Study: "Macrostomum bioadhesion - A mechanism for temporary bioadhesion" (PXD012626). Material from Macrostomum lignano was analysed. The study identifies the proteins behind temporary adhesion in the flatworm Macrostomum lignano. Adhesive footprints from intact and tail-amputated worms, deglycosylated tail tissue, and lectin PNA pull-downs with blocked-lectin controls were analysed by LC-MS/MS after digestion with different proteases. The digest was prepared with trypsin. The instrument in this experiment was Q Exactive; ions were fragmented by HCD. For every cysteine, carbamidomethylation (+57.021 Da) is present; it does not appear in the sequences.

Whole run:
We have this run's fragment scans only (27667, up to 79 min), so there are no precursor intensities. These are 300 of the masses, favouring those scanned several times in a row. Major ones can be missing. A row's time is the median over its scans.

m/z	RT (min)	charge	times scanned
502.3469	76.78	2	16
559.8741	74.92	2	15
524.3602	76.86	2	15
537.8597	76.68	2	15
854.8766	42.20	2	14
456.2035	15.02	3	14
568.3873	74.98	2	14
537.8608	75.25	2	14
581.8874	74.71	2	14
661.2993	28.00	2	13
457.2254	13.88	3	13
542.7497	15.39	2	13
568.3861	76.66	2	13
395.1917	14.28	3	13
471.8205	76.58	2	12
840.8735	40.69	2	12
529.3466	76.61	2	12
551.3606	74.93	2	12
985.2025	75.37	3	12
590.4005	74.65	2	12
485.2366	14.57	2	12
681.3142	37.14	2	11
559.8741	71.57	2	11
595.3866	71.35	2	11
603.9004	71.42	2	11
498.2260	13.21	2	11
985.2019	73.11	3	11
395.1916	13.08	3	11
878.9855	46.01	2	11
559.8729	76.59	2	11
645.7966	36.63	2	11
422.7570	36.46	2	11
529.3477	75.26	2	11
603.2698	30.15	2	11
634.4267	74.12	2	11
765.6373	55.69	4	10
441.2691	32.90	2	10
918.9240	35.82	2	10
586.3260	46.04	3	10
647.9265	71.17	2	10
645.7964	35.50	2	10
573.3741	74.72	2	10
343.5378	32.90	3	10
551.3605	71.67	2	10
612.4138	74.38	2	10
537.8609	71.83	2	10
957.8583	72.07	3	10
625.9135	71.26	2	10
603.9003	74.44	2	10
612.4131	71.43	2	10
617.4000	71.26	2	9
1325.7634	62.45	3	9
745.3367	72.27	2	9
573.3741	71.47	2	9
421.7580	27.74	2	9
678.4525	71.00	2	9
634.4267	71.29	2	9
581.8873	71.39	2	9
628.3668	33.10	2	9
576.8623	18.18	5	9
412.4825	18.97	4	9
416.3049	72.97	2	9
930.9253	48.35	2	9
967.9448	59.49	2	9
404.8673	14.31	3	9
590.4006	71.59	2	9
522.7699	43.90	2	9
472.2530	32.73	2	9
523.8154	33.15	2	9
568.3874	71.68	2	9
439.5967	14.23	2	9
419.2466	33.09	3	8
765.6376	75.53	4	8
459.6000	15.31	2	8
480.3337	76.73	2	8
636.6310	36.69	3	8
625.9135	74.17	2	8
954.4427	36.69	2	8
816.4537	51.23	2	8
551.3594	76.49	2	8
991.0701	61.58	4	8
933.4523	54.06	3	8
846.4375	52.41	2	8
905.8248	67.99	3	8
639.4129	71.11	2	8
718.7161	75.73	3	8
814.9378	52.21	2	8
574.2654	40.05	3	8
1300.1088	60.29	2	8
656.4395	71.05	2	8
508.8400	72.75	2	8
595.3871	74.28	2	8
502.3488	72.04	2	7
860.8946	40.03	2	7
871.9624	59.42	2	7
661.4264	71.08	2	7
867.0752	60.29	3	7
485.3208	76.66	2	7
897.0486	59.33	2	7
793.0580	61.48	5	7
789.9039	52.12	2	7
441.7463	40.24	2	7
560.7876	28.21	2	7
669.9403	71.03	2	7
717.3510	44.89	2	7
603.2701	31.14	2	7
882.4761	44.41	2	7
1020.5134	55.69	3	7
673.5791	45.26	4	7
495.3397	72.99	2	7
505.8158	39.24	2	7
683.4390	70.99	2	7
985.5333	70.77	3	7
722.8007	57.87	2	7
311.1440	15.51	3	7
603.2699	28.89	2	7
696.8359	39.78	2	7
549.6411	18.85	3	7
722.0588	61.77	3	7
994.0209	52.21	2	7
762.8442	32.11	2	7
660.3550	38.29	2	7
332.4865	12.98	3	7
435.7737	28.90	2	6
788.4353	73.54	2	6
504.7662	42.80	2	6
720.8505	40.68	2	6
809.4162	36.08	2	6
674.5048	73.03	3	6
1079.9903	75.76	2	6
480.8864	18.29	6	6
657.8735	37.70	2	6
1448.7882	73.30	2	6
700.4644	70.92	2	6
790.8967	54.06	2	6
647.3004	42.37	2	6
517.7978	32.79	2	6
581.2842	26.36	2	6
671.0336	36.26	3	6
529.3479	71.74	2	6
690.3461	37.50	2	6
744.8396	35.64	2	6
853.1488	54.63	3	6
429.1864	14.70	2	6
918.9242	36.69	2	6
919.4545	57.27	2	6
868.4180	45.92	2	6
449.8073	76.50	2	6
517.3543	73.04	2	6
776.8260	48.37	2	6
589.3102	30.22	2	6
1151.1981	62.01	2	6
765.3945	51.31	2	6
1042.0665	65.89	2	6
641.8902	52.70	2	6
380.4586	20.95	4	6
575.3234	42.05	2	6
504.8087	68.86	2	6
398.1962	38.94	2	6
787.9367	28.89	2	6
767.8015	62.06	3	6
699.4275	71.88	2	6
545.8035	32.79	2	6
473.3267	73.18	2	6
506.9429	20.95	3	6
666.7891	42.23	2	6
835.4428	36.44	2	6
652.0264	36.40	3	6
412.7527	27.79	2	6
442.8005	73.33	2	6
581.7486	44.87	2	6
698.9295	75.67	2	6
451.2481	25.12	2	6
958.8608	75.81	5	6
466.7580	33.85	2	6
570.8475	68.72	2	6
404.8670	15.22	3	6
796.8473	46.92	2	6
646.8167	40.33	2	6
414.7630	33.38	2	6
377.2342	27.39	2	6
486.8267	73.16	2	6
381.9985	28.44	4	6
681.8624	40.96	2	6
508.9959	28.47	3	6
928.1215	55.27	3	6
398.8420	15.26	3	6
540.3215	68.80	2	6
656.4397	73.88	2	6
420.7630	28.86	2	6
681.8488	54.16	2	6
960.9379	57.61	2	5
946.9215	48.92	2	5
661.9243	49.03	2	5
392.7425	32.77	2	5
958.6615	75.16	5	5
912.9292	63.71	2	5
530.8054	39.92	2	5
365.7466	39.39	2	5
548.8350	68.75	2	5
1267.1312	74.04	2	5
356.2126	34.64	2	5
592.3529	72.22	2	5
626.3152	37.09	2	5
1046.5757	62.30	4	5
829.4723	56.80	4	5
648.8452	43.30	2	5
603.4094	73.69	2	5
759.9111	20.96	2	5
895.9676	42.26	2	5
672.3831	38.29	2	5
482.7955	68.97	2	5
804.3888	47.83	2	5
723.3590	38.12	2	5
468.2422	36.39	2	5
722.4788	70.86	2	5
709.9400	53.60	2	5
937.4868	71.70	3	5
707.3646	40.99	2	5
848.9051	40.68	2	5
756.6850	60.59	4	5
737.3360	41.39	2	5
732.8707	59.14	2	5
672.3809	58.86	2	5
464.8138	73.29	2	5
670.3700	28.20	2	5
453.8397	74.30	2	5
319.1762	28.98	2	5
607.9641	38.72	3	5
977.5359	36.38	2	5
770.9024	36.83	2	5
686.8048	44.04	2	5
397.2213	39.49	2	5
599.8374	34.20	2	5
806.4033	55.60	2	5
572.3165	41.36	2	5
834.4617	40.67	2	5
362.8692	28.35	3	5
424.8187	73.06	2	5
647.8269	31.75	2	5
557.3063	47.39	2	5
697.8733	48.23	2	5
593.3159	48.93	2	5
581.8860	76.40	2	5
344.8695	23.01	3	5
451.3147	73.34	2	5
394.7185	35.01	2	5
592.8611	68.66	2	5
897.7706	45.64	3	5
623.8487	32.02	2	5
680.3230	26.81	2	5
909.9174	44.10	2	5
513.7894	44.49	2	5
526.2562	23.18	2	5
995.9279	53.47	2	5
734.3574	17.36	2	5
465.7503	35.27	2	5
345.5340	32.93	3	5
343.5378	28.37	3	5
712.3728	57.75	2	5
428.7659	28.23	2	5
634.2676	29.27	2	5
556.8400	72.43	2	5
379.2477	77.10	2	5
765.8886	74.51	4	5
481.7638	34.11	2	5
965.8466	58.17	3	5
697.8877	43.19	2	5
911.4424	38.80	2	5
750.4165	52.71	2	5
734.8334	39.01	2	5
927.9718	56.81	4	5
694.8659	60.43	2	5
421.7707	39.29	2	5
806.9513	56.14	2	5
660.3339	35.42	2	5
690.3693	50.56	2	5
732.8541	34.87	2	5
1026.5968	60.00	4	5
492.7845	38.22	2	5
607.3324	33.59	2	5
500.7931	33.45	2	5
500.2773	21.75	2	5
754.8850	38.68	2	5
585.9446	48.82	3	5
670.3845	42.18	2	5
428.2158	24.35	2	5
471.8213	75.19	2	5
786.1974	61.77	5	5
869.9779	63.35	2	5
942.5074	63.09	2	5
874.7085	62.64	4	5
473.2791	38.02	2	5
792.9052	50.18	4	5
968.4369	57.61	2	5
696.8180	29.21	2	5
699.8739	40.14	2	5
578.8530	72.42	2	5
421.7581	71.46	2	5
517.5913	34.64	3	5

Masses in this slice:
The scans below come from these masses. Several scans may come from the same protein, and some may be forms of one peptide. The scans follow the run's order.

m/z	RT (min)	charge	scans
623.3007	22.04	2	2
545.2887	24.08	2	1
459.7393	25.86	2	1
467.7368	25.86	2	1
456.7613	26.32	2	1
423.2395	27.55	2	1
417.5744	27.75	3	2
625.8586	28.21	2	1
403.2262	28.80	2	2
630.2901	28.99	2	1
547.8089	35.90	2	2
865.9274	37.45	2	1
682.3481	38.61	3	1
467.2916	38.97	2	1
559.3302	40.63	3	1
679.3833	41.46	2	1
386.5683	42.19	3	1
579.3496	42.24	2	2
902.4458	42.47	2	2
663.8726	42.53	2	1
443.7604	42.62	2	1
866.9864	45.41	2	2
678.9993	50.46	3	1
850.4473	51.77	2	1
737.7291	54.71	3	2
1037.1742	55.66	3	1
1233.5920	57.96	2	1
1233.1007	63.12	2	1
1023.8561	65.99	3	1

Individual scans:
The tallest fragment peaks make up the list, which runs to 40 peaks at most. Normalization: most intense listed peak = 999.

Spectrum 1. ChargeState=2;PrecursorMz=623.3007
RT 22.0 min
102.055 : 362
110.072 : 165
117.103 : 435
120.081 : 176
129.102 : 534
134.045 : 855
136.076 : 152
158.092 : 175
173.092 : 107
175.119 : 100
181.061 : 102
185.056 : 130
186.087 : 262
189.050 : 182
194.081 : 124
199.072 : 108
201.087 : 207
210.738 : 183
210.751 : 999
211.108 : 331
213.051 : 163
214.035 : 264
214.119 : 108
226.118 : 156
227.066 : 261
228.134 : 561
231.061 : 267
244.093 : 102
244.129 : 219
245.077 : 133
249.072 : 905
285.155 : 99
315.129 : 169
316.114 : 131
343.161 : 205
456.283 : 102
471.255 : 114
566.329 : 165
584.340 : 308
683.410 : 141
What each peak is: 134.045 is y1, 249.072 is y2, 228.134 is b2, 343.161 is b3, 471.255 is b4, 584.340 is b5, 683.410 is b6, 231.061 is y2-H2O, 211.108 is b2-NH3, 566.329 is b5-H2O, 285.155 is internal-VNA, 315.129 is internal-NAE, 316.114 is internal-AED, 456.283 is internal-DKIV, 102.055 is Imm-E
Sequences that fit:
#1 VQDKIVNAEDD | 0.99
Source protein: Uncharacterized protein (BOX15_Mlig017167g1, A0A267FLR4)

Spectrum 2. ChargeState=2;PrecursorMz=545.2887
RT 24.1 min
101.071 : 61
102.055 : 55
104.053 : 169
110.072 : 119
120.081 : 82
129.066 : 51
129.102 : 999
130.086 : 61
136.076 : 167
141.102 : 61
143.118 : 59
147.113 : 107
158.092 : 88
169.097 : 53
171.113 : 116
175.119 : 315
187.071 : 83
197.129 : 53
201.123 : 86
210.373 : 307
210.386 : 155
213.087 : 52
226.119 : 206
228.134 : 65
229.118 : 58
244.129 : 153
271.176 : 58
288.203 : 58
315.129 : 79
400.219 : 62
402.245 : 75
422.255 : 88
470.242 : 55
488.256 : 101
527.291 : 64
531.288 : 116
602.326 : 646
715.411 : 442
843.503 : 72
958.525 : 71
What each peak is: 175.119 is y1, 288.203 is y2, 402.245 is y3, 531.288 is y4, 602.326 is y5, 715.411 is y6, 843.503 is y7, 422.255 is y7 2+, 958.525 is y8, 488.256 is b4, 158.092 is y1-NH3, 271.176 is y2-NH3, 470.242 is b4-H2O, 228.134 is internal-NL, 244.129 is internal-DK, 315.129 is internal-AEN, 102.055 is Imm-E, 104.053 is Imm-M
Sequences that fit:
#1 MDKLAENLR | 0.99
Source protein: Isocitrate dehydrogenase [NADP] (BOX15_Mlig027625g1, A0A267DYV7)

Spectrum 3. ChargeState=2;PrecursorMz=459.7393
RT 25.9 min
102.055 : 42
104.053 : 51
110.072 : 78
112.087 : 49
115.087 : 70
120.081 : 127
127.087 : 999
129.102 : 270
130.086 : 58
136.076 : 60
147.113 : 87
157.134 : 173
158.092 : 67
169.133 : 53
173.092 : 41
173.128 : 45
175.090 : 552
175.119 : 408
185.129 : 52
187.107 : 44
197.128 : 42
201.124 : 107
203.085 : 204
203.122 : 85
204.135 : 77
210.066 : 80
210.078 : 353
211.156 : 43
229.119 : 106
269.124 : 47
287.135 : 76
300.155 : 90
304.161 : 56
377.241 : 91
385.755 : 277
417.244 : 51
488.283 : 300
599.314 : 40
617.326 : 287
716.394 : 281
What each peak is: 175.119 is y1, 304.161 is y2, 417.244 is y3, 488.283 is y4, 617.326 is y5, 716.394 is y6, 203.085 is b2, 158.092 is y1-NH3, 287.135 is y2-NH3, 599.314 is y5-H2O, 175.090 is a2, 300.155 is internal-VEA, 102.055 is Imm-E, 104.053 is Imm-M, 112.087 is Imm-R-NH3
Sequences that fit:
#1 AMVEAIER | 0.99
Source protein: Glutamine synthetase (A0A1I8IP23)

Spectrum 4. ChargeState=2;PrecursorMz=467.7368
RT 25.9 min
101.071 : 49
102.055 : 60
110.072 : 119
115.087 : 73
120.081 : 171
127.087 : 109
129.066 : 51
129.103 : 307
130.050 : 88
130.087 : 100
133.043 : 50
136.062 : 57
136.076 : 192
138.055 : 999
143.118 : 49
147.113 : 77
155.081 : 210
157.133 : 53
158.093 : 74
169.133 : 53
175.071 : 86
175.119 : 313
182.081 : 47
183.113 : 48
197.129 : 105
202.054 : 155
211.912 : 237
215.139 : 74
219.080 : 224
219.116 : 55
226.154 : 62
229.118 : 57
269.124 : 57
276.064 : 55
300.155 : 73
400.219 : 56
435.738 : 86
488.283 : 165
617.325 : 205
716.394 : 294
Against scan 3, this peptide measures about 16.00 Da heavier. Recurring here: scan 3's y1, y4, y5 and y6. Moved by the same mass: that scan's b2 to 219.080.
What each peak is: 175.119 is y1, 488.283 is y4, 617.325 is y5, 716.394 is y6, 219.080 is b2, 158.093 is y1-NH3, 400.219 is y3-NH3, 155.081 is b2-CH4SO, 435.738 is parent-CH4SO 2+, 300.155 is internal-VEA, 102.055 is Imm-E
Sequences that fit:
#1 AM(+15.99)VEAIER | 0.99
Source protein: Glutamine synthetase (A0A1I8IP23)

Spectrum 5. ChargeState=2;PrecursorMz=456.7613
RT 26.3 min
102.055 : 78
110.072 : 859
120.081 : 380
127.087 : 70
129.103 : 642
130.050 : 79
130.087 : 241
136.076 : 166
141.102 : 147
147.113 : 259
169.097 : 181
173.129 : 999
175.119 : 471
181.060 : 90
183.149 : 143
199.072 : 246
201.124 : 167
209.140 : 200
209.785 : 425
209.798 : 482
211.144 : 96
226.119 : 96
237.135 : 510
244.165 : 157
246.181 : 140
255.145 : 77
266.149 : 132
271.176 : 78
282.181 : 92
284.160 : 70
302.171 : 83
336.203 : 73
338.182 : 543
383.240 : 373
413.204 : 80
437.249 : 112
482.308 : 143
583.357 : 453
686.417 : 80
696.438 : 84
What each peak is: 147.113 is y1, 246.181 is y2, 383.240 is y3, 482.308 is y4, 583.357 is y5, 696.438 is y6, 130.050 is b1, 129.103 is y1-H2O, 130.087 is y1-NH3, 199.072 is b2-H2O, 413.204 is b4-H2O, 102.055 is a1, 302.171 is a3, 336.203 is internal-VHV, 338.182 is internal-TVH, 437.249 is internal-TVHV, 110.072 is Imm-H
Sequences that fit:
#1 (+42.01)-SSLTVHVK | 0.99
Source protein: Ubiquitin carboxyl-terminal hydrolase (A0A1I8HZN0)

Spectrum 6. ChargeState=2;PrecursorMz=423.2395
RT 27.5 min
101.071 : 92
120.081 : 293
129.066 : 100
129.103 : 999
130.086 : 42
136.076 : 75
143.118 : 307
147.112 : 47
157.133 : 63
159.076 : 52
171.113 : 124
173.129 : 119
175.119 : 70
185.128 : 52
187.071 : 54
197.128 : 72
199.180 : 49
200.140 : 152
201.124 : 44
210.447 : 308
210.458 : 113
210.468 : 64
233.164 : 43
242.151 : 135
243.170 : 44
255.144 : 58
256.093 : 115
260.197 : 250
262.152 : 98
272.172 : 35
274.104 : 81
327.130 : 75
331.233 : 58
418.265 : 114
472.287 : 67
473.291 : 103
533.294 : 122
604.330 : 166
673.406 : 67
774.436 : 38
What each peak is: 260.197 is y2, 331.233 is y3, 418.265 is y4, 533.294 is y5, 604.330 is y6, 774.436 is y8, 129.066 is b2, 242.151 is b3, 243.170 is y2-NH3, 201.124 is y4-NH3 2+, 101.071 is a2, 256.093 is internal-ADS-H2O, 274.104 is internal-ADS
Sequences that fit:
#1 AGLADSAKI | 0.99
Source protein: Isocitrate dehydrogenase [NADP] (BOX15_Mlig027625g1, A0A267DYV7)

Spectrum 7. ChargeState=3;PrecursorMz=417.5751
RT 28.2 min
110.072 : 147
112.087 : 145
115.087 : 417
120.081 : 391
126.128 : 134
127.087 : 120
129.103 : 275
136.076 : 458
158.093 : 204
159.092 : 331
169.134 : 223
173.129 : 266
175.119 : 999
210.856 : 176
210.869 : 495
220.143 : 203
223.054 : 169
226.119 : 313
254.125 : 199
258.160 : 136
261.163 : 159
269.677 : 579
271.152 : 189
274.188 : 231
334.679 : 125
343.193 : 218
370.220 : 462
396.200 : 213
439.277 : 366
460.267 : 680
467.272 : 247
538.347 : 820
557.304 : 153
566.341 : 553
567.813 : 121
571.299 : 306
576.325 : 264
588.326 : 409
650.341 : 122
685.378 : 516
What each peak is: 175.119 is y1, 274.188 is y2, 460.267 is y3, 588.326 is y4, 685.378 is y5, 343.193 is y5 2+, 576.325 is y9 2+, 370.220 is b3, 467.272 is b4, 566.341 is b5, 158.093 is y1-NH3, 571.299 is y4-NH3, 334.679 is y5-NH3 2+, 567.813 is y9-NH3 2+, 439.277 is a4, 538.347 is a5, 226.119 is internal-PQ, 271.152 is internal-NR, 112.087 is Imm-R-NH3, 159.092 is Imm-W
Sequences that fit:
#1 VNRPVPQWVR | 0.99
Source protein: Large ribosomal subunit protein eL39 (A0A1I8JPF9)

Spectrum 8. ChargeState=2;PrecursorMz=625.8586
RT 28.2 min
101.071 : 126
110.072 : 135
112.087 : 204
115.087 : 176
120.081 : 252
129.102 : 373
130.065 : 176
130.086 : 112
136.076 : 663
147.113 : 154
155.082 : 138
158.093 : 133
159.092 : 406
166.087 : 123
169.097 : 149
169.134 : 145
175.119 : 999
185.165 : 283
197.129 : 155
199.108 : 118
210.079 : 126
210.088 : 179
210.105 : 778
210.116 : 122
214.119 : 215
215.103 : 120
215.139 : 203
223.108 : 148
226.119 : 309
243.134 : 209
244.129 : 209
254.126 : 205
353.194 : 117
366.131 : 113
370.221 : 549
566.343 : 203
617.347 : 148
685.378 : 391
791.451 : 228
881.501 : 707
Same neutral mass as scan 7, at another charge and at about the same time. Recurring here: scan 7's b3, b5, y1 and y5.
What each peak is: 175.119 is y1, 685.378 is y5, 881.501 is y7, 214.119 is b2, 370.221 is b3, 566.343 is b5, 791.451 is b7, 158.093 is y1-NH3, 353.194 is b3-NH3, 617.347 is parent-NH3 2+, 101.071 is Imm-Q, 112.087 is Imm-R-NH3, 159.092 is Imm-W
Sequences that fit:
#1 VNRPVPQWVR | 0.99
Source protein: Large ribosomal subunit protein eL39 (A0A1I8JPF9)

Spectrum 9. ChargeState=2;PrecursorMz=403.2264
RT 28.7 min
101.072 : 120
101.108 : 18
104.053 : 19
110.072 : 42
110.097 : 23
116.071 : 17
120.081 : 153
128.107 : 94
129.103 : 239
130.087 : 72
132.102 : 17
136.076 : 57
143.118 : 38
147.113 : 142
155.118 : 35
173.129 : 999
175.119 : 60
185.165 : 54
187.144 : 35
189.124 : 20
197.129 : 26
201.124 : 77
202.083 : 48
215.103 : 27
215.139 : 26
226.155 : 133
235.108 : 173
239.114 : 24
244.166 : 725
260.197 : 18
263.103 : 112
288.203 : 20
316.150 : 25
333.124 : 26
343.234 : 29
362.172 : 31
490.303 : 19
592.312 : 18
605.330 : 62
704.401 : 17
What each peak is: 147.113 is y1, 244.166 is y2, 343.234 is y3, 490.303 is y4, 605.330 is y5, 704.401 is y6, 201.124 is b2, 316.150 is b3, 129.103 is y1-H2O, 130.087 is y1-NH3, 226.155 is y2-H2O, 173.129 is a2, 197.129 is internal-VP, 215.103 is internal-VD, 235.108 is internal-DF-CO, 263.103 is internal-DF, 362.172 is internal-VDF, 101.108 is Imm-K, 120.081 is Imm-F
Sequences that fit:
#1 TVDFVPK | 0.99
Source protein: Glutamine synthetase (A0A1I8IP23)

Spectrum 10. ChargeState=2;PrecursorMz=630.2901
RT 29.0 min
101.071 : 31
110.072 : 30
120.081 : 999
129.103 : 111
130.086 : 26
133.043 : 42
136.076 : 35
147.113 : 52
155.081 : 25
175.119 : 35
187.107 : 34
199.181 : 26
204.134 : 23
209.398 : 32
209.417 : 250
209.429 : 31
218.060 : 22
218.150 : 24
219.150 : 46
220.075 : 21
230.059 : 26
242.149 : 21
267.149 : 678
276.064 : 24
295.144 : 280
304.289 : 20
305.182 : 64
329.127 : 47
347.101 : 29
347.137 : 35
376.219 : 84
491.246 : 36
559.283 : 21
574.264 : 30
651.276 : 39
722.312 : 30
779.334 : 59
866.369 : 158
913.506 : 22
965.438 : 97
What each peak is: 147.113 is y1, 218.150 is y2, 305.182 is y3, 376.219 is y4, 491.246 is y5, 651.276 is y6, 722.312 is y7, 779.334 is y8, 866.369 is y9, 965.438 is y10, 295.144 is b2, 129.103 is y1-H2O, 130.086 is y1-NH3, 267.149 is a2, 187.107 is internal-VS, 276.064 is internal-CD, 347.101 is internal-ACD, 120.081 is Imm-F, 133.043 is Imm-C(cam)
Sequences that fit:
#1 FFVSGACDASAK | 0.99
Source protein: Guanine nucleotide-binding protein subunit beta (A0A1I8GCN0)

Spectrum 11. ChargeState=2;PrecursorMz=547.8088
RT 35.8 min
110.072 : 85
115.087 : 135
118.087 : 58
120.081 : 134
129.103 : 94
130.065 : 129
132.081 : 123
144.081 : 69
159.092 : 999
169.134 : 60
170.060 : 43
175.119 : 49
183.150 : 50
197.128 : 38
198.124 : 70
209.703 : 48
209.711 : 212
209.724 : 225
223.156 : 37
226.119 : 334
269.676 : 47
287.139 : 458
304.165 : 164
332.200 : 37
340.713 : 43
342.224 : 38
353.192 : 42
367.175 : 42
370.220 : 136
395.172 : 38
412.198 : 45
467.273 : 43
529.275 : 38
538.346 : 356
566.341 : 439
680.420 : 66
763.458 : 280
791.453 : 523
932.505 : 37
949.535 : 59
Relative to scan 8, this peptide measures about 156.10 Da lighter. The peaks in common include that scan's b3, b5 and b7. Moved by the same mass: that scan's y5 to 529.275 (y4 here).
What each peak is: 118.087 is y1, 304.165 is y2, 529.275 is y4, 370.220 is b3, 467.273 is b4, 566.341 is b5, 332.200 is b6 2+, 791.453 is b7, 353.192 is b3-NH3, 342.224 is a3, 538.346 is a5, 763.458 is a7, 169.134 is internal-PV-CO, 197.128 is internal-PV, 198.124 is internal-PQ-CO, 226.119 is internal-PQ, 412.198 is internal-PQW, 159.092 is Imm-W
Sequences that fit:
#1 VNRPVPQWV | 0.99
Source protein: Large ribosomal subunit protein eL39 (A0A1I8JPF9)

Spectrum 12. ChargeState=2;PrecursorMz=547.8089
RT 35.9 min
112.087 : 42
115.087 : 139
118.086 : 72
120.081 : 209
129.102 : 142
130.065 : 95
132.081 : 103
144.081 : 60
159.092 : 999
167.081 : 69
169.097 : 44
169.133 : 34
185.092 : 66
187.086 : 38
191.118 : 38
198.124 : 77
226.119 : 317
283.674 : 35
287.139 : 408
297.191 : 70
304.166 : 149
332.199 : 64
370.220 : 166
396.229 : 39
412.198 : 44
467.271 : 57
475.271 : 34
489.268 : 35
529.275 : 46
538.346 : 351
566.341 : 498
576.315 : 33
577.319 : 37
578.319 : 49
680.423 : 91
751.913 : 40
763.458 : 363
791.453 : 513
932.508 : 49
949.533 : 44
The same precursor as scan 11 and at about the same time. Recurring here: scan 11's b3, b4, b5, b6 2+, b7, y1, y2 and y4.
What each peak is: 118.086 is y1, 304.166 is y2, 529.275 is y4, 370.220 is b3, 467.271 is b4, 566.341 is b5, 283.674 is b5 2+, 332.199 is b6 2+, 791.453 is b7, 396.229 is b7 2+, 489.268 is b8 2+, 538.346 is a5, 763.458 is a7, 198.124 is internal-PQ-CO, 226.119 is internal-PQ, 412.198 is internal-PQW, 112.087 is Imm-R-NH3, 159.092 is Imm-W
Sequences that fit:
#1 VNRPVPQWV | 0.99
Source protein: Large ribosomal subunit protein eL39 (A0A1I8JPF9)

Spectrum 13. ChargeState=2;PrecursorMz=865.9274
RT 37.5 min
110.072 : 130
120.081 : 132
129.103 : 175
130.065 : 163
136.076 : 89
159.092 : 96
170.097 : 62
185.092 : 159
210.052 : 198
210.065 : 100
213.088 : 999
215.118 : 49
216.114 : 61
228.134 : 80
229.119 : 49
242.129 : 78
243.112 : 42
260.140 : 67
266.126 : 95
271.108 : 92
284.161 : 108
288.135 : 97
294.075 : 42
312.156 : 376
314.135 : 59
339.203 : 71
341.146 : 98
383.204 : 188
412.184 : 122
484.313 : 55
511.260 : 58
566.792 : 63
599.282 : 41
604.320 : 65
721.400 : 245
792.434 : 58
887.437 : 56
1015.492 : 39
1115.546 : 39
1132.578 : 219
What each peak is: 383.204 is y3, 511.260 is y4, 721.400 is y6, 792.434 is y7, 1132.578 is y10, 566.792 is y10 2+, 288.135 is b2, 599.282 is b5, 228.134 is y2-H2O, 229.119 is y2-NH3, 1115.546 is y10-NH3, 260.140 is a2, 312.156 is internal-PDV, 314.135 is internal-TPD, 339.203 is internal-PIQ, 341.146 is internal-PDQ, 412.184 is internal-PDQA, 604.320 is internal-PIQHQ, 110.072 is Imm-H, 159.092 is Imm-W
Sequences that fit:
#1 WTPDVPDQAPIQHQV | 0.90
Source protein: Isocitrate dehydrogenase [NADP] (BOX15_Mlig027625g1, A0A267DYV7)

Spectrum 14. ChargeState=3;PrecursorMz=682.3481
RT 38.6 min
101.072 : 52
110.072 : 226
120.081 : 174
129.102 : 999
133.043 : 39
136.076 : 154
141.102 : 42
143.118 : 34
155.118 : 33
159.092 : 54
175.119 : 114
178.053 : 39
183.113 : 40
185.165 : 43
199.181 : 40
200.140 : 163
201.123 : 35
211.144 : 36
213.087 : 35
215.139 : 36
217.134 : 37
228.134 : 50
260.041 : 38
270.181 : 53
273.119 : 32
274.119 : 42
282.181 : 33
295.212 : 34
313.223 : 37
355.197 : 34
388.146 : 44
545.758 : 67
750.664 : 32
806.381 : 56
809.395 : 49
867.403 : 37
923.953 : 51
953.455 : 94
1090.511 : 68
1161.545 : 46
What each peak is: 175.119 is y1, 806.381 is y6, 953.455 is y7, 1090.511 is y8, 545.758 is y8 2+, 1161.545 is y9, 809.395 is y14 2+, 200.140 is b2, 313.223 is b3, 183.113 is b2-NH3, 295.212 is b3-H2O, 273.119 is internal-SNA, 388.146 is internal-DSNA, 101.072 is Imm-Q, 110.072 is Imm-H, 120.081 is Imm-F, 133.043 is Imm-C(cam)
Sequences that fit:
#1 AKLDSNAALAHFCQTLER | 0.90
Source protein: Isocitrate dehydrogenase [NADP] (BOX15_Mlig027625g1, A0A267DYV7)

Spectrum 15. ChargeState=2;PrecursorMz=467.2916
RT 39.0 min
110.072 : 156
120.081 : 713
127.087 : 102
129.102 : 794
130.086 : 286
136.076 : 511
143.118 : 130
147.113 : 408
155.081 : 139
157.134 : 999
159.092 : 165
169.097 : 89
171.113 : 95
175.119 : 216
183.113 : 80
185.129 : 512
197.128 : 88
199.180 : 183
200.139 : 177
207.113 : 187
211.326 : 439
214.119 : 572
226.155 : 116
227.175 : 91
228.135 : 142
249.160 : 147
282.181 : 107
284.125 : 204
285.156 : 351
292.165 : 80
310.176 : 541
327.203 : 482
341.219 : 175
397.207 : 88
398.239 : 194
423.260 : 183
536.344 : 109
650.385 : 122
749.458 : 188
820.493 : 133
What each peak is: 147.113 is y1, 423.260 is y3, 536.344 is y4, 228.135 is b2, 285.156 is b3, 398.239 is b4, 129.102 is y1-H2O, 130.086 is y1-NH3, 200.139 is a2, 136.076 is Imm-Y
Sequences that fit:
#1 QVGLLYIK | 0.65
#2 QVGLLIYK | 0.10
Source protein: Mre11 DNA-binding domain-containing protein (BOX15_Mlig000171g4, A0A267DU94), if the peptide is right

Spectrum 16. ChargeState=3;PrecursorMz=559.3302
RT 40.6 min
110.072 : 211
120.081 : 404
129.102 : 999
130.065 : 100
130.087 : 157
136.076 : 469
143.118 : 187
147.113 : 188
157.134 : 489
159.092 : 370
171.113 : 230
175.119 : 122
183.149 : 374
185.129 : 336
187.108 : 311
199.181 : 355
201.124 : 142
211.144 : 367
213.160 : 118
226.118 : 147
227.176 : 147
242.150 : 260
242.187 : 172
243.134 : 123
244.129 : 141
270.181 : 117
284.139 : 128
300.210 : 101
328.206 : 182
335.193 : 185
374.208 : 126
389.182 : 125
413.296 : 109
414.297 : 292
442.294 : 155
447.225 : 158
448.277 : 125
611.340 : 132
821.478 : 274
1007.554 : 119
What each peak is: 147.113 is y1, 335.193 is y3, 448.277 is y4, 611.340 is y5, 821.478 is y7, 1007.554 is y8, 185.129 is b2, 129.102 is y1-H2O, 130.087 is y1-NH3, 157.134 is a2, 374.208 is internal-PLY, 136.076 is Imm-Y
Sequences that fit:
#1 LALDKKWPLYLSTK | 0.99
Source protein: Isocitrate dehydrogenase [NADP] (BOX15_Mlig027625g1, A0A267DYV7)

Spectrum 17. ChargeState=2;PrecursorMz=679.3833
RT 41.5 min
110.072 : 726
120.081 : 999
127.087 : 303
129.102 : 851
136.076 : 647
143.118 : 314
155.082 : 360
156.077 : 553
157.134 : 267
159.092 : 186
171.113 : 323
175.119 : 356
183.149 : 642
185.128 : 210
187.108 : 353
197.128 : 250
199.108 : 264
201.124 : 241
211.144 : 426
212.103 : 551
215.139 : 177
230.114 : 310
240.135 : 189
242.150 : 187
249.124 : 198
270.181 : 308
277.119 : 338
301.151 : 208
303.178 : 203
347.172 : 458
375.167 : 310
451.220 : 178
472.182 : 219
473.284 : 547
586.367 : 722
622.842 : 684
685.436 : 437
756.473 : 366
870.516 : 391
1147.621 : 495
What each peak is: 175.119 is y1, 303.178 is y3, 473.284 is y5, 586.367 is y6, 685.436 is y7, 756.473 is y8, 870.516 is y9, 1147.621 is y12, 622.842 is y13 2+, 211.144 is b2, 183.149 is a2, 212.103 is internal-PGG, 242.150 is internal-LGA, 270.181 is internal-VLG, 375.167 is internal-PGGY, 136.076 is Imm-Y
Sequences that fit:
#1 IPGGYNAVLGLGAR | 0.99
Source protein: Mitochondrial import receptor subunit TOM40 (A0A1I8IHG2)

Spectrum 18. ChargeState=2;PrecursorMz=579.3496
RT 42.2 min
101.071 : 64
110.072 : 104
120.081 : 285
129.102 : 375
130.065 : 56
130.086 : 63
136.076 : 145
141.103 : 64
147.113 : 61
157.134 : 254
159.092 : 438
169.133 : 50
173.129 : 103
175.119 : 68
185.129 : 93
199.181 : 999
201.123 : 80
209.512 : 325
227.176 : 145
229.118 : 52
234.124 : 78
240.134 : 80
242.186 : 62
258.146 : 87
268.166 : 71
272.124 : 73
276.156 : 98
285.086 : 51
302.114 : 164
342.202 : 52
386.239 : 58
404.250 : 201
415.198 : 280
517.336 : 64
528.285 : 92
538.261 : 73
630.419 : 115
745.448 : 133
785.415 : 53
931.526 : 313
What each peak is: 147.113 is y1, 276.156 is y2, 404.250 is y3, 517.336 is y4, 630.419 is y5, 745.448 is y6, 931.526 is y7, 227.176 is b2, 528.285 is b4, 129.102 is y1-H2O, 130.086 is y1-NH3, 258.146 is y2-H2O, 386.239 is y3-H2O, 199.181 is a2, 201.123 is internal-DL-CO, 229.118 is internal-DL, 242.186 is internal-IK, 302.114 is internal-WD, 342.202 is internal-DLI, 415.198 is internal-IWD, 159.092 is Imm-W
Sequences that fit:
#1 IIWDLIKEK | 0.99
Source protein: Isocitrate dehydrogenase [NADP] (BOX15_Mlig027625g1, A0A267DYV7)

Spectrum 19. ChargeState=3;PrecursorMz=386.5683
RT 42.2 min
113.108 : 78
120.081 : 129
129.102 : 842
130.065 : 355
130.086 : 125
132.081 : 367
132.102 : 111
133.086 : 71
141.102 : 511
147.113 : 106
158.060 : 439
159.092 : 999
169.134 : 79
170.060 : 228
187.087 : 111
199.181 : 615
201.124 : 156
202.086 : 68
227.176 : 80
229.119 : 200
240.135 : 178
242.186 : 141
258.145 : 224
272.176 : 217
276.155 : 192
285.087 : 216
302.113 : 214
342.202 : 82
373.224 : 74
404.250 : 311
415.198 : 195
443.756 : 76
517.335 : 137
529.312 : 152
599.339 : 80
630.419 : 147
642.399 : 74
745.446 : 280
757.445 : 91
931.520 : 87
Same neutral mass as scan 18, at another charge and at about the same time. The peaks in common include that scan's b2, y1, y2, y3, y4, y5, y6 and y7.
What each peak is: 147.113 is y1, 276.155 is y2, 404.250 is y3, 517.335 is y4, 630.419 is y5, 745.446 is y6, 373.224 is y6 2+, 931.520 is y7, 227.176 is b2, 129.102 is y1-H2O, 130.086 is y1-NH3, 258.145 is y2-H2O, 199.181 is a2, 342.202 is internal-DLI, 415.198 is internal-IWD, 159.092 is Imm-W
Sequences that fit:
#1 IIWDLIKEK | 0.99
Source protein: Isocitrate dehydrogenase [NADP] (BOX15_Mlig027625g1, A0A267DYV7)

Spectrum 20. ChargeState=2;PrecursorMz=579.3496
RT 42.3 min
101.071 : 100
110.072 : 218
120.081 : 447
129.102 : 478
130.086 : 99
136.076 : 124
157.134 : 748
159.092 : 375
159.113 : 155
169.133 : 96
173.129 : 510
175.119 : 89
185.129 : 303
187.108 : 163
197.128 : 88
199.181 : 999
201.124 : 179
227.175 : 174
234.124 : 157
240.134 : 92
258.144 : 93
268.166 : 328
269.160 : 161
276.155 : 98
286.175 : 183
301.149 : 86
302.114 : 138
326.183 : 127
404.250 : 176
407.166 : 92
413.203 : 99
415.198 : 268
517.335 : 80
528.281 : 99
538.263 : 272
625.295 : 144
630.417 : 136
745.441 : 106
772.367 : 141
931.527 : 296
Same precursor as scan 18 and at about the same time. Shared peaks include scan 18's b2, b4, y2, y3, y4, y5, y6 and y7.
What each peak is: 276.155 is y2, 404.250 is y3, 517.335 is y4, 630.417 is y5, 745.441 is y6, 931.527 is y7, 227.175 is b2, 528.281 is b4, 129.102 is y1-H2O, 130.086 is y1-NH3, 258.144 is y2-H2O, 199.181 is a2, 415.198 is internal-IWD, 159.092 is Imm-W
Sequences that fit:
#1 IIWDLIKEK | 0.99
Source protein: Isocitrate dehydrogenase [NADP] (BOX15_Mlig027625g1, A0A267DYV7)

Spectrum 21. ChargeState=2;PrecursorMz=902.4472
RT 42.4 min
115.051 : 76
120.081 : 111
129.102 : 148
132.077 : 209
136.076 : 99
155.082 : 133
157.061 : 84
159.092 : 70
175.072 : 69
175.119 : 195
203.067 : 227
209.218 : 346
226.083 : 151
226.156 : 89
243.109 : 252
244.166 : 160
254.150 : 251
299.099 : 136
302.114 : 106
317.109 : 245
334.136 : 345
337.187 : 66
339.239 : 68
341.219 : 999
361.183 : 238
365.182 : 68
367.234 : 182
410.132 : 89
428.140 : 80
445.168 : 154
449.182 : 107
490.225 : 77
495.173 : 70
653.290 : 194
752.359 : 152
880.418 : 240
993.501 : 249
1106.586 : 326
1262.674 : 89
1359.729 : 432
What each peak is: -
Sequences that fit: no confident match

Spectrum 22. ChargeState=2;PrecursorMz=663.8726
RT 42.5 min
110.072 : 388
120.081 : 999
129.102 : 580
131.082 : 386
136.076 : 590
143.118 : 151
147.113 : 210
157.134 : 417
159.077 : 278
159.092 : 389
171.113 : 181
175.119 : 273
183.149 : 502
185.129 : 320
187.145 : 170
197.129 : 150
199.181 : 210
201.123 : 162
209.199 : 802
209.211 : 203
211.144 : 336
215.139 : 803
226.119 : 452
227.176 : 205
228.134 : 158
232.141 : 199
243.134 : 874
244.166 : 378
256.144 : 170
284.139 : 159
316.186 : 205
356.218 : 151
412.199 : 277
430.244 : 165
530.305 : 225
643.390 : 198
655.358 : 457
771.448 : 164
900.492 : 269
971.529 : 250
What each peak is: 175.119 is y1, 232.141 is y2, 530.305 is y5, 643.390 is y6, 771.448 is y7, 900.492 is y8, 971.529 is y9, 243.134 is b2, 356.218 is b3, 215.139 is a2, 655.358 is parent-NH3 2+
Sequences that fit:
#1 LELAEQLNAIGR | 0.99
Source protein: Rootletin (BOX15_Mlig001435g3, A0A267F2Q1)

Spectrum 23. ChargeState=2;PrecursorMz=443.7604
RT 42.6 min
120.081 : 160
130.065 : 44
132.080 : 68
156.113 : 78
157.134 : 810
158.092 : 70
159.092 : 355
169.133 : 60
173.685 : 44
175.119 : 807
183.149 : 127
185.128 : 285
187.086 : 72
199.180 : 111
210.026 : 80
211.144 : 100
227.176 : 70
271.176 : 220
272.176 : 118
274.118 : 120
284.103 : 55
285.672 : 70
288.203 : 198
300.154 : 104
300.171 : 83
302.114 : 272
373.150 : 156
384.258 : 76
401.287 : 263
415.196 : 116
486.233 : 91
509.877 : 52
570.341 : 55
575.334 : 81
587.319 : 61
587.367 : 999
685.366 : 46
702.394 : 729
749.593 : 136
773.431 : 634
What each peak is: 175.119 is y1, 288.203 is y2, 401.287 is y3, 587.367 is y4, 702.394 is y5, 773.431 is y6, 185.128 is b2, 300.154 is b3, 486.233 is b4, 158.092 is y1-NH3, 271.176 is y2-NH3, 384.258 is y3-NH3, 570.341 is y4-NH3, 285.672 is y4-NH3 2+, 685.366 is y5-NH3, 157.134 is a2, 199.180 is internal-LI-CO, 227.176 is internal-LI, 272.176 is internal-WL-CO, 274.118 is internal-DW-CO, 300.171 is internal-WL, 302.114 is internal-DW, 373.150 is internal-ADW, 415.196 is internal-DWL, 159.092 is Imm-W
Sequences that fit:
#1 IADWLIR | 0.90
#2 LADWLLR | 0.05
Source protein: SUI1 domain-containing protein (BOX15_Mlig023505g1, A0A267GTC3)

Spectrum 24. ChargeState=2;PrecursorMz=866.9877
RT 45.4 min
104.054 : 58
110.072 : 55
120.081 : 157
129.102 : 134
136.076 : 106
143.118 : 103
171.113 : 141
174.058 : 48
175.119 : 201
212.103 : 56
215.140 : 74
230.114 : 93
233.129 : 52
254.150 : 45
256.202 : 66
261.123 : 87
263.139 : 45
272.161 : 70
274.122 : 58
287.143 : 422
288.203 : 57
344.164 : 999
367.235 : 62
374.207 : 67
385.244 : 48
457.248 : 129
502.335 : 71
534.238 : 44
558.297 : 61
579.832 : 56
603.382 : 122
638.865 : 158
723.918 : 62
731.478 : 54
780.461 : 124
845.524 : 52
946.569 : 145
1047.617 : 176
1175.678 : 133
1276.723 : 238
What each peak is: 175.119 is y1, 288.203 is y2, 502.335 is y4, 603.382 is y5, 731.478 is y6, 845.524 is y7, 946.569 is y8, 1047.617 is y9, 1175.678 is y10, 1276.723 is y11, 638.865 is y11 2+, 723.918 is y13 2+, 780.461 is y14 2+, 174.058 is b1, 287.143 is b2, 344.164 is b3, 457.248 is b4, 558.297 is b5, 579.832 is y10-NH3 2+, 143.118 is internal-LG-CO, 171.113 is internal-LG, 212.103 is internal-TQ-H2O, 215.140 is internal-IT, 230.114 is internal-TQ, 254.150 is internal-GIT-H2O, 272.161 is internal-GIT, 385.244 is internal-LGIT, 104.054 is Imm-M
Sequences that fit:
#1 (+42.01)-MLGITQTTNKTTLLR | 0.99
Source protein: Glutamine synthetase (A0A1I8IP23)

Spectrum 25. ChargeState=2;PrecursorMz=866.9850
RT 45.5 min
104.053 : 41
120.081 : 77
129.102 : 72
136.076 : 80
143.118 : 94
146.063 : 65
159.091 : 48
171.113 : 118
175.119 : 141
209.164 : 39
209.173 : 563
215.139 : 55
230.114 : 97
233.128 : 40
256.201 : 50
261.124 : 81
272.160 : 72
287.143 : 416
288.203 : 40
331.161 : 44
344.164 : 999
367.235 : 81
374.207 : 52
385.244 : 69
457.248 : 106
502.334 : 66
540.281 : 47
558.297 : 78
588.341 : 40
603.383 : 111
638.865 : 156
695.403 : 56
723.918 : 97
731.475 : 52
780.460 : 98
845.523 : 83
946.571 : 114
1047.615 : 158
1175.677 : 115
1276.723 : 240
Same precursor as scan 24 and at about the same time. Shared peaks include scan 24's y7, y8, y9, y10, y11, y11 2+, y13 2+ and y14 2+.
What each peak is: 175.119 is y1, 288.203 is y2, 502.334 is y4, 603.383 is y5, 731.475 is y6, 845.523 is y7, 946.571 is y8, 1047.615 is y9, 1175.677 is y10, 588.341 is y10 2+, 1276.723 is y11, 638.865 is y11 2+, 695.403 is y12 2+, 723.918 is y13 2+, 780.460 is y14 2+, 287.143 is b2, 344.164 is b3, 457.248 is b4, 558.297 is b5, 540.281 is b5-H2O, 146.063 is a1, 143.118 is internal-LG-CO, 171.113 is internal-LG, 215.139 is internal-IT, 230.114 is internal-TQ, 272.160 is internal-GIT, 331.161 is internal-TQT, 385.244 is internal-LGIT, 104.053 is Imm-M
Sequences that fit:
#1 (+42.01)-MLGITQTTNKTTLLR | 0.99
Source protein: Glutamine synthetase (A0A1I8IP23)

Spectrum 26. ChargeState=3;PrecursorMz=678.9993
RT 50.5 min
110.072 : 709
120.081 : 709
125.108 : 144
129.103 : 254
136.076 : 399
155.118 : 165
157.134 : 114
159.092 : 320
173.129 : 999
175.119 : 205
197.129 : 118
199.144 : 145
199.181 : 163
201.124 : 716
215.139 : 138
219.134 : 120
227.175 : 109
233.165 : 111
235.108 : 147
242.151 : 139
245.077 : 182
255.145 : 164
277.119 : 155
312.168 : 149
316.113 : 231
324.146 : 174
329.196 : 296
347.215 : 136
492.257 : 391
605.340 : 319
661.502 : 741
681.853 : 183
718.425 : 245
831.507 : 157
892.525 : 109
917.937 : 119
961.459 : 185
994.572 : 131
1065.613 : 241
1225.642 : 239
What each peak is: 175.119 is y1, 329.196 is y3, 492.257 is y4, 605.340 is y5, 718.425 is y6, 831.507 is y7, 994.572 is y8, 1065.613 is y9, 1225.642 is y10, 681.853 is y11 2+, 917.937 is y16 2+, 961.459 is y17 2+, 201.124 is b2, 255.145 is y2-NH3, 312.168 is y3-NH3, 173.129 is a2, 199.181 is internal-LL-CO, 227.175 is internal-LL, 235.108 is internal-AY, 324.146 is internal-WH, 110.072 is Imm-H, 136.076 is Imm-Y, 159.092 is Imm-W
Sequences that fit:
#1 LSGGGDWHCAYLLLYGPR | 0.99
Source protein: Ubiquitin carboxyl-terminal hydrolase (A0A1I8HZN0)

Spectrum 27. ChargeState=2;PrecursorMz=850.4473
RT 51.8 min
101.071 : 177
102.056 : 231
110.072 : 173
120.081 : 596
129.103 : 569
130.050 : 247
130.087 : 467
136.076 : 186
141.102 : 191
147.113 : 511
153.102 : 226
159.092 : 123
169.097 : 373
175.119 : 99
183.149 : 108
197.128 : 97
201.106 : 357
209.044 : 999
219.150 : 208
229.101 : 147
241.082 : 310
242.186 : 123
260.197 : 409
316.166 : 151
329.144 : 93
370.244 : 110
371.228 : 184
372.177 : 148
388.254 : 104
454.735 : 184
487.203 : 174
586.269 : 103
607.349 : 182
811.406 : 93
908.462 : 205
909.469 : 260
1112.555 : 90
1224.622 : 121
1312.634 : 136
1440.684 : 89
What each peak is: 147.113 is y1, 260.197 is y2, 388.254 is y3, 607.349 is y10 2+, 130.050 is b1, 372.177 is b3, 487.203 is b4, 586.269 is b5, 1112.555 is b9, 1312.634 is b11, 1440.684 is b12, 129.103 is y1-H2O, 130.087 is y1-NH3, 242.186 is y2-H2O, 370.244 is y3-H2O, 371.228 is y3-NH3, 241.082 is b2-H2O, 102.056 is a1, 329.144 is internal-QEA, 101.071 is Imm-Q
Sequences that fit:
#1 (+42.01)-SELDVLRQEAEQLK | 0.99
Source protein: Guanine nucleotide-binding protein subunit beta (A0A1I8GCN0)

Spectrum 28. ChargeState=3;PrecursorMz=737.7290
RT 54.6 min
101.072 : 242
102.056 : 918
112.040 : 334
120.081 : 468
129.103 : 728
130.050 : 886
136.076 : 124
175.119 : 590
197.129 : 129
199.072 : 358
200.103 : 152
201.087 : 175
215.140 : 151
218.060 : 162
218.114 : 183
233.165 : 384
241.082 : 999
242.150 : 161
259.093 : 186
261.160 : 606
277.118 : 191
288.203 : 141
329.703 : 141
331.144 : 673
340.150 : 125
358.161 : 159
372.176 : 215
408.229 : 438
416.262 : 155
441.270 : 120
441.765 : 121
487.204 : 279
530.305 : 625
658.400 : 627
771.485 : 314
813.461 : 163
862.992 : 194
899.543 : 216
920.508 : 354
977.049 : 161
Compared with scan 27, the neutral mass is about 511.29 Da heavier. Shared peaks include that scan's b1, b3 and b4. Shifted by that mass, divided by the ion's charge: scan 27's y1 to 658.400 (y5 here), y2 to 771.485 (y6 here), y3 to 899.543 (y7 here), y10 2+ to 862.992 (y14 2+ here).
What each peak is: 175.119 is y1, 288.203 is y2, 416.262 is y3, 530.305 is y4, 658.400 is y5, 329.703 is y5 2+, 771.485 is y6, 899.543 is y7, 813.461 is y13 2+, 862.992 is y14 2+, 920.508 is y15 2+, 977.049 is y16 2+, 130.050 is b1, 259.093 is b2, 372.176 is b3, 487.204 is b4, 441.765 is y7-NH3 2+, 241.082 is b2-H2O, 102.056 is a1, 201.087 is internal-EA, 242.150 is internal-QL, 340.150 is internal-ELD-H2O, 358.161 is internal-ELD, 441.270 is internal-LDVL, 101.072 is Imm-Q
Sequences that fit:
#1 (+42.01)-SELDVLRQEAEQLKNQIR | 0.99
Source protein: Guanine nucleotide-binding protein subunit beta (A0A1I8GCN0)

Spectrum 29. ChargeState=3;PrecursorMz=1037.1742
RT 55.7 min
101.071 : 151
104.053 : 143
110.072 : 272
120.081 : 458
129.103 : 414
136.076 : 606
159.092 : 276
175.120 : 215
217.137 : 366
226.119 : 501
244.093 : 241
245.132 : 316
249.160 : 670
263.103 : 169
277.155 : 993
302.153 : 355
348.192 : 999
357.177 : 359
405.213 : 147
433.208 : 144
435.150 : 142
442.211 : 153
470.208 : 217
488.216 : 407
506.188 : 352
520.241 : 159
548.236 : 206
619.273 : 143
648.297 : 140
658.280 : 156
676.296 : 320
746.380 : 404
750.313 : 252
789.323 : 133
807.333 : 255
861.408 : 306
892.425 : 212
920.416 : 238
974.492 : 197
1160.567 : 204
What each peak is: 175.120 is y1, 746.380 is y7, 861.408 is y8, 974.492 is y9, 1160.567 is y10, 277.155 is b2, 348.192 is b3, 249.160 is a2, 226.119 is internal-PQ, 244.093 is internal-EN, 357.177 is internal-ENL, 101.071 is Imm-Q, 104.053 is Imm-M, 136.076 is Imm-Y, 159.092 is Imm-W
Sequences that fit:
#1 YLALPQPEDKVQCMYIWIDGTGENLR | 0.90
Source protein: Glutamine synthetase (A0A1I8IP23)

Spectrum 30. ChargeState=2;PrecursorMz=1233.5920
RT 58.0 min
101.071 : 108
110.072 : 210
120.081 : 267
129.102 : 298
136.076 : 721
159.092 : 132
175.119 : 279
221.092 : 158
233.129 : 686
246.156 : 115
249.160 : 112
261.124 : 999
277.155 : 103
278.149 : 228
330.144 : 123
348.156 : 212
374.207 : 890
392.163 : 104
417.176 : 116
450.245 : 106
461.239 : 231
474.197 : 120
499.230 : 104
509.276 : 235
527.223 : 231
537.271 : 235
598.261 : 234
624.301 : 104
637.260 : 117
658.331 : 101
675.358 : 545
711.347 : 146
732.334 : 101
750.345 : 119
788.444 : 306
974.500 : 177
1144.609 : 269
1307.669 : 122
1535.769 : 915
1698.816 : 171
What each peak is: 175.119 is y1, 246.156 is y2, 450.245 is y4, 675.358 is y6, 788.444 is y7, 974.500 is y9, 1144.609 is y11, 1307.669 is y12, 1535.769 is y14, 1698.816 is y15, 221.092 is b2, 658.331 is y6-NH3, 711.347 is y13-NH3 2+, 474.197 is b5-H2O, 637.260 is b6-H2O, 750.345 is b7-H2O, 233.129 is internal-PY-CO, 249.160 is internal-YL-CO, 261.124 is internal-PY, 277.155 is internal-YL, 330.144 is internal-SPY-H2O, 348.156 is internal-SPY, 374.207 is internal-PYL, 392.163 is internal-YPM, 461.239 is internal-SPYL, 537.271 is internal-PYLY, 101.071 is Imm-Q, 120.081 is Imm-F, 136.076 is Imm-Y
Sequences that fit:
#1 YGSSPYLYPMYGLGELPQGFAR | 0.99
Source protein: Uncharacterized protein (BOX15_Mlig017167g1, A0A267FLR4)

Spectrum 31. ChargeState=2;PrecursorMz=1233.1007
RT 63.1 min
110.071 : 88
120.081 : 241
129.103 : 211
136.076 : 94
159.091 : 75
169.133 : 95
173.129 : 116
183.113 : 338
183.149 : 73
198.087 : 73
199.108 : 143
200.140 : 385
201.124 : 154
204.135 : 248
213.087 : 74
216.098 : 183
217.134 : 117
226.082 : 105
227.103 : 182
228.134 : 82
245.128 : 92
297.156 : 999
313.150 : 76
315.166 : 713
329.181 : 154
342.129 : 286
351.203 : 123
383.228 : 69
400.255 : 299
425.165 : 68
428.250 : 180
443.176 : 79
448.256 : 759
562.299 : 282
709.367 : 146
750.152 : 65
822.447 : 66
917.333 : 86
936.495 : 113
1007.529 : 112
What each peak is: 204.135 is y2, 351.203 is y3, 448.256 is y4, 562.299 is y5, 709.367 is y6, 822.447 is y7, 936.495 is y8, 1007.529 is y9, 201.124 is b2, 315.166 is b3, 428.250 is b4, 129.103 is y1-H2O, 183.113 is b2-H2O, 297.156 is b3-H2O, 173.129 is a2, 400.255 is a4, 198.087 is internal-TN-H2O, 199.108 is internal-PE-CO, 200.140 is internal-NL-CO, 216.098 is internal-TN, 217.134 is internal-PF-CO, 227.103 is internal-PE, 228.134 is internal-NL, 245.128 is internal-PF, 329.181 is internal-TNL, 342.129 is internal-PED, 443.176 is internal-PEDT, 120.081 is Imm-F
Sequences that fit:
#1 VTNLPEDTTEEDLANLFNPFGK picked at isotope +1 | 0.99
Source protein: Eukaryotic translation initiation factor 3 subunit G (A0A1I8FWM7)

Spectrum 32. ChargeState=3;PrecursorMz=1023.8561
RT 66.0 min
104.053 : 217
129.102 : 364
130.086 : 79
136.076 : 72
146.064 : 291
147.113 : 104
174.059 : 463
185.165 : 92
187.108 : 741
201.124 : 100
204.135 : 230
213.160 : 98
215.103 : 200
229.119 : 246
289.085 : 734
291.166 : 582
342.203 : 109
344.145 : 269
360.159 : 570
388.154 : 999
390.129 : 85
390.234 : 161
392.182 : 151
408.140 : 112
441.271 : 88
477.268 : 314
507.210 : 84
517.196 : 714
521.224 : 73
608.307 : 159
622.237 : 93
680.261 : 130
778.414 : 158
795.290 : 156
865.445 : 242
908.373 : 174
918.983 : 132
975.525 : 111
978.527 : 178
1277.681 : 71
What each peak is: 147.113 is y1, 204.135 is y2, 291.166 is y3, 390.234 is y4, 477.268 is y5, 608.307 is y6, 778.414 is y8, 865.445 is y9, 978.527 is y10, 918.983 is y18 2+, 975.525 is y19 2+, 174.059 is b1, 289.085 is b2, 388.154 is b3, 517.196 is b4, 680.261 is b5, 795.290 is b6, 908.373 is b7, 129.102 is y1-H2O, 130.086 is y1-NH3, 187.108 is y2-NH3, 146.064 is a1, 360.159 is a3, 185.165 is internal-IV-CO, 201.124 is internal-LS, 213.160 is internal-IV, 215.103 is internal-DV, 229.119 is internal-VE, 342.203 is internal-DII, 344.145 is internal-DVE, 390.129 is internal-EYD-H2O, 392.182 is internal-VEY, 408.140 is internal-EYD, 441.271 is internal-DIIV, 507.210 is internal-DVEY, 521.224 is internal-EYDI, 104.053 is Imm-M, 136.076 is Imm-Y
Sequences that fit:
#1 (+42.01)-MDVEYDIIVLGTGLKECILSGLMSVSGK | 0.99
Source protein: Uncharacterized protein (BOX15_Mlig017167g1, A0A267FLR4)

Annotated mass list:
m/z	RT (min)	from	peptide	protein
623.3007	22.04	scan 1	VQDKIVNAEDD	Uncharacterized protein (A0A267FLR4)
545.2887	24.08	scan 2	MDKLAENLR	Isocitrate dehydrogenase [NADP] (A0A267DYV7)
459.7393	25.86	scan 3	AMVEAIER	Glutamine synthetase (A0A1I8IP23)
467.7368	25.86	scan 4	AM(+15.99)VEAIER	Glutamine synthetase (A0A1I8IP23)
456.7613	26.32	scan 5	(+42.01)-SSLTVHVK	Ubiquitin carboxyl-terminal hydrolase (A0A1I8HZN0)
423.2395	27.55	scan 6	AGLADSAKI	Isocitrate dehydrogenase [NADP] (A0A267DYV7)
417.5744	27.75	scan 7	VNRPVPQWVR	Large ribosomal subunit protein eL39 (A0A1I8JPF9)
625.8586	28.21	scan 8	VNRPVPQWVR	Large ribosomal subunit protein eL39 (A0A1I8JPF9)
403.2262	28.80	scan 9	TVDFVPK	Glutamine synthetase (A0A1I8IP23)
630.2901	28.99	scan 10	FFVSGACDASAK	Guanine nucleotide-binding protein subunit beta (A0A1I8GCN0)
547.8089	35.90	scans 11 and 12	VNRPVPQWV	Large ribosomal subunit protein eL39 (A0A1I8JPF9)
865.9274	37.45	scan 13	WTPDVPDQAPIQHQV	Isocitrate dehydrogenase [NADP] (A0A267DYV7)
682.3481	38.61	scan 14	AKLDSNAALAHFCQTLER	Isocitrate dehydrogenase [NADP] (A0A267DYV7)
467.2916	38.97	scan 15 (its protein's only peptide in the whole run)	QVGLLYIK (uncertain)	Mre11 DNA-binding domain-containing protein (A0A267DU94), if the peptide is right (rests on one peptide)
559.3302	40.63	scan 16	LALDKKWPLYLSTK	Isocitrate dehydrogenase [NADP] (A0A267DYV7)
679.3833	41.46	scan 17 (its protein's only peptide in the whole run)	IPGGYNAVLGLGAR	Mitochondrial import receptor subunit TOM40 (A0A1I8IHG2) (rests on one peptide)
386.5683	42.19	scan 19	IIWDLIKEK	Isocitrate dehydrogenase [NADP] (A0A267DYV7)
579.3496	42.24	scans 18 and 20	IIWDLIKEK	Isocitrate dehydrogenase [NADP] (A0A267DYV7)
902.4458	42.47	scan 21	unknown	-
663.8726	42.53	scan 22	LELAEQLNAIGR	Rootletin (A0A267F2Q1)
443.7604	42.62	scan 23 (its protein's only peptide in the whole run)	IADWLIR	SUI1 domain-containing protein (A0A267GTC3) (rests on one peptide)
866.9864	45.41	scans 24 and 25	(+42.01)-MLGITQTTNKTTLLR	Glutamine synthetase (A0A1I8IP23)
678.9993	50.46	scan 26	LSGGGDWHCAYLLLYGPR	Ubiquitin carboxyl-terminal hydrolase (A0A1I8HZN0)
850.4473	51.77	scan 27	(+42.01)-SELDVLRQEAEQLK	Guanine nucleotide-binding protein subunit beta (A0A1I8GCN0)
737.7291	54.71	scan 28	(+42.01)-SELDVLRQEAEQLKNQIR	Guanine nucleotide-binding protein subunit beta (A0A1I8GCN0)
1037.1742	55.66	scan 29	YLALPQPEDKVQCMYIWIDGTGENLR	Glutamine synthetase (A0A1I8IP23)
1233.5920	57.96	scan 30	YGSSPYLYPMYGLGELPQGFAR	Uncharacterized protein (A0A267FLR4)
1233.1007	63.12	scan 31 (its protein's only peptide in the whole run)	VTNLPEDTTEEDLANLFNPFGK picked at isotope +1	Eukaryotic translation initiation factor 3 subunit G (A0A1I8FWM7) (rests on one peptide)
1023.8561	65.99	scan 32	(+42.01)-MDVEYDIIVLGTGLKECILSGLMSVSGK	Uncharacterized protein (A0A267FLR4)

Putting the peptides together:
- Scans 1, 30 and 32: 3 peptides of Uncharacterized protein (BOX15_Mlig017167g1, A0A267FLR4). These scans cover residues 1-28, 218-239 and 434-444 of its 444 residues.
- Scans 2, 6, 13, 14, 16, 18, 19 and 20: 6 peptides of Isocitrate dehydrogenase [NADP] (BOX15_Mlig027625g1, A0A267DYV7). These scans cover residues 19-27, 154-168, 197-210, 342-359 and 395-412 of its 412 residues.
- Scans 3, 4, 9, 24, 25 and 29: 4 peptides of Glutamine synthetase (A0A1I8IP23). These scans cover residues 1-41, 46-52 and 269-276 of its 1103 residues.
- Scans 5 and 26: 2 peptides of Ubiquitin carboxyl-terminal hydrolase (A0A1I8HZN0). These scans cover residues 2-9 and 498-515 of its 541 residues.
- Scans 7, 8, 11 and 12: 2 peptides of Large ribosomal subunit protein eL39 (A0A1I8JPF9). These scans cover residues 91-100 of its 181 residues.
- Scans 10, 27 and 28: 3 peptides of Guanine nucleotide-binding protein subunit beta (A0A1I8GCN0). These scans cover residues 2-19 and 198-209 of its 479 residues.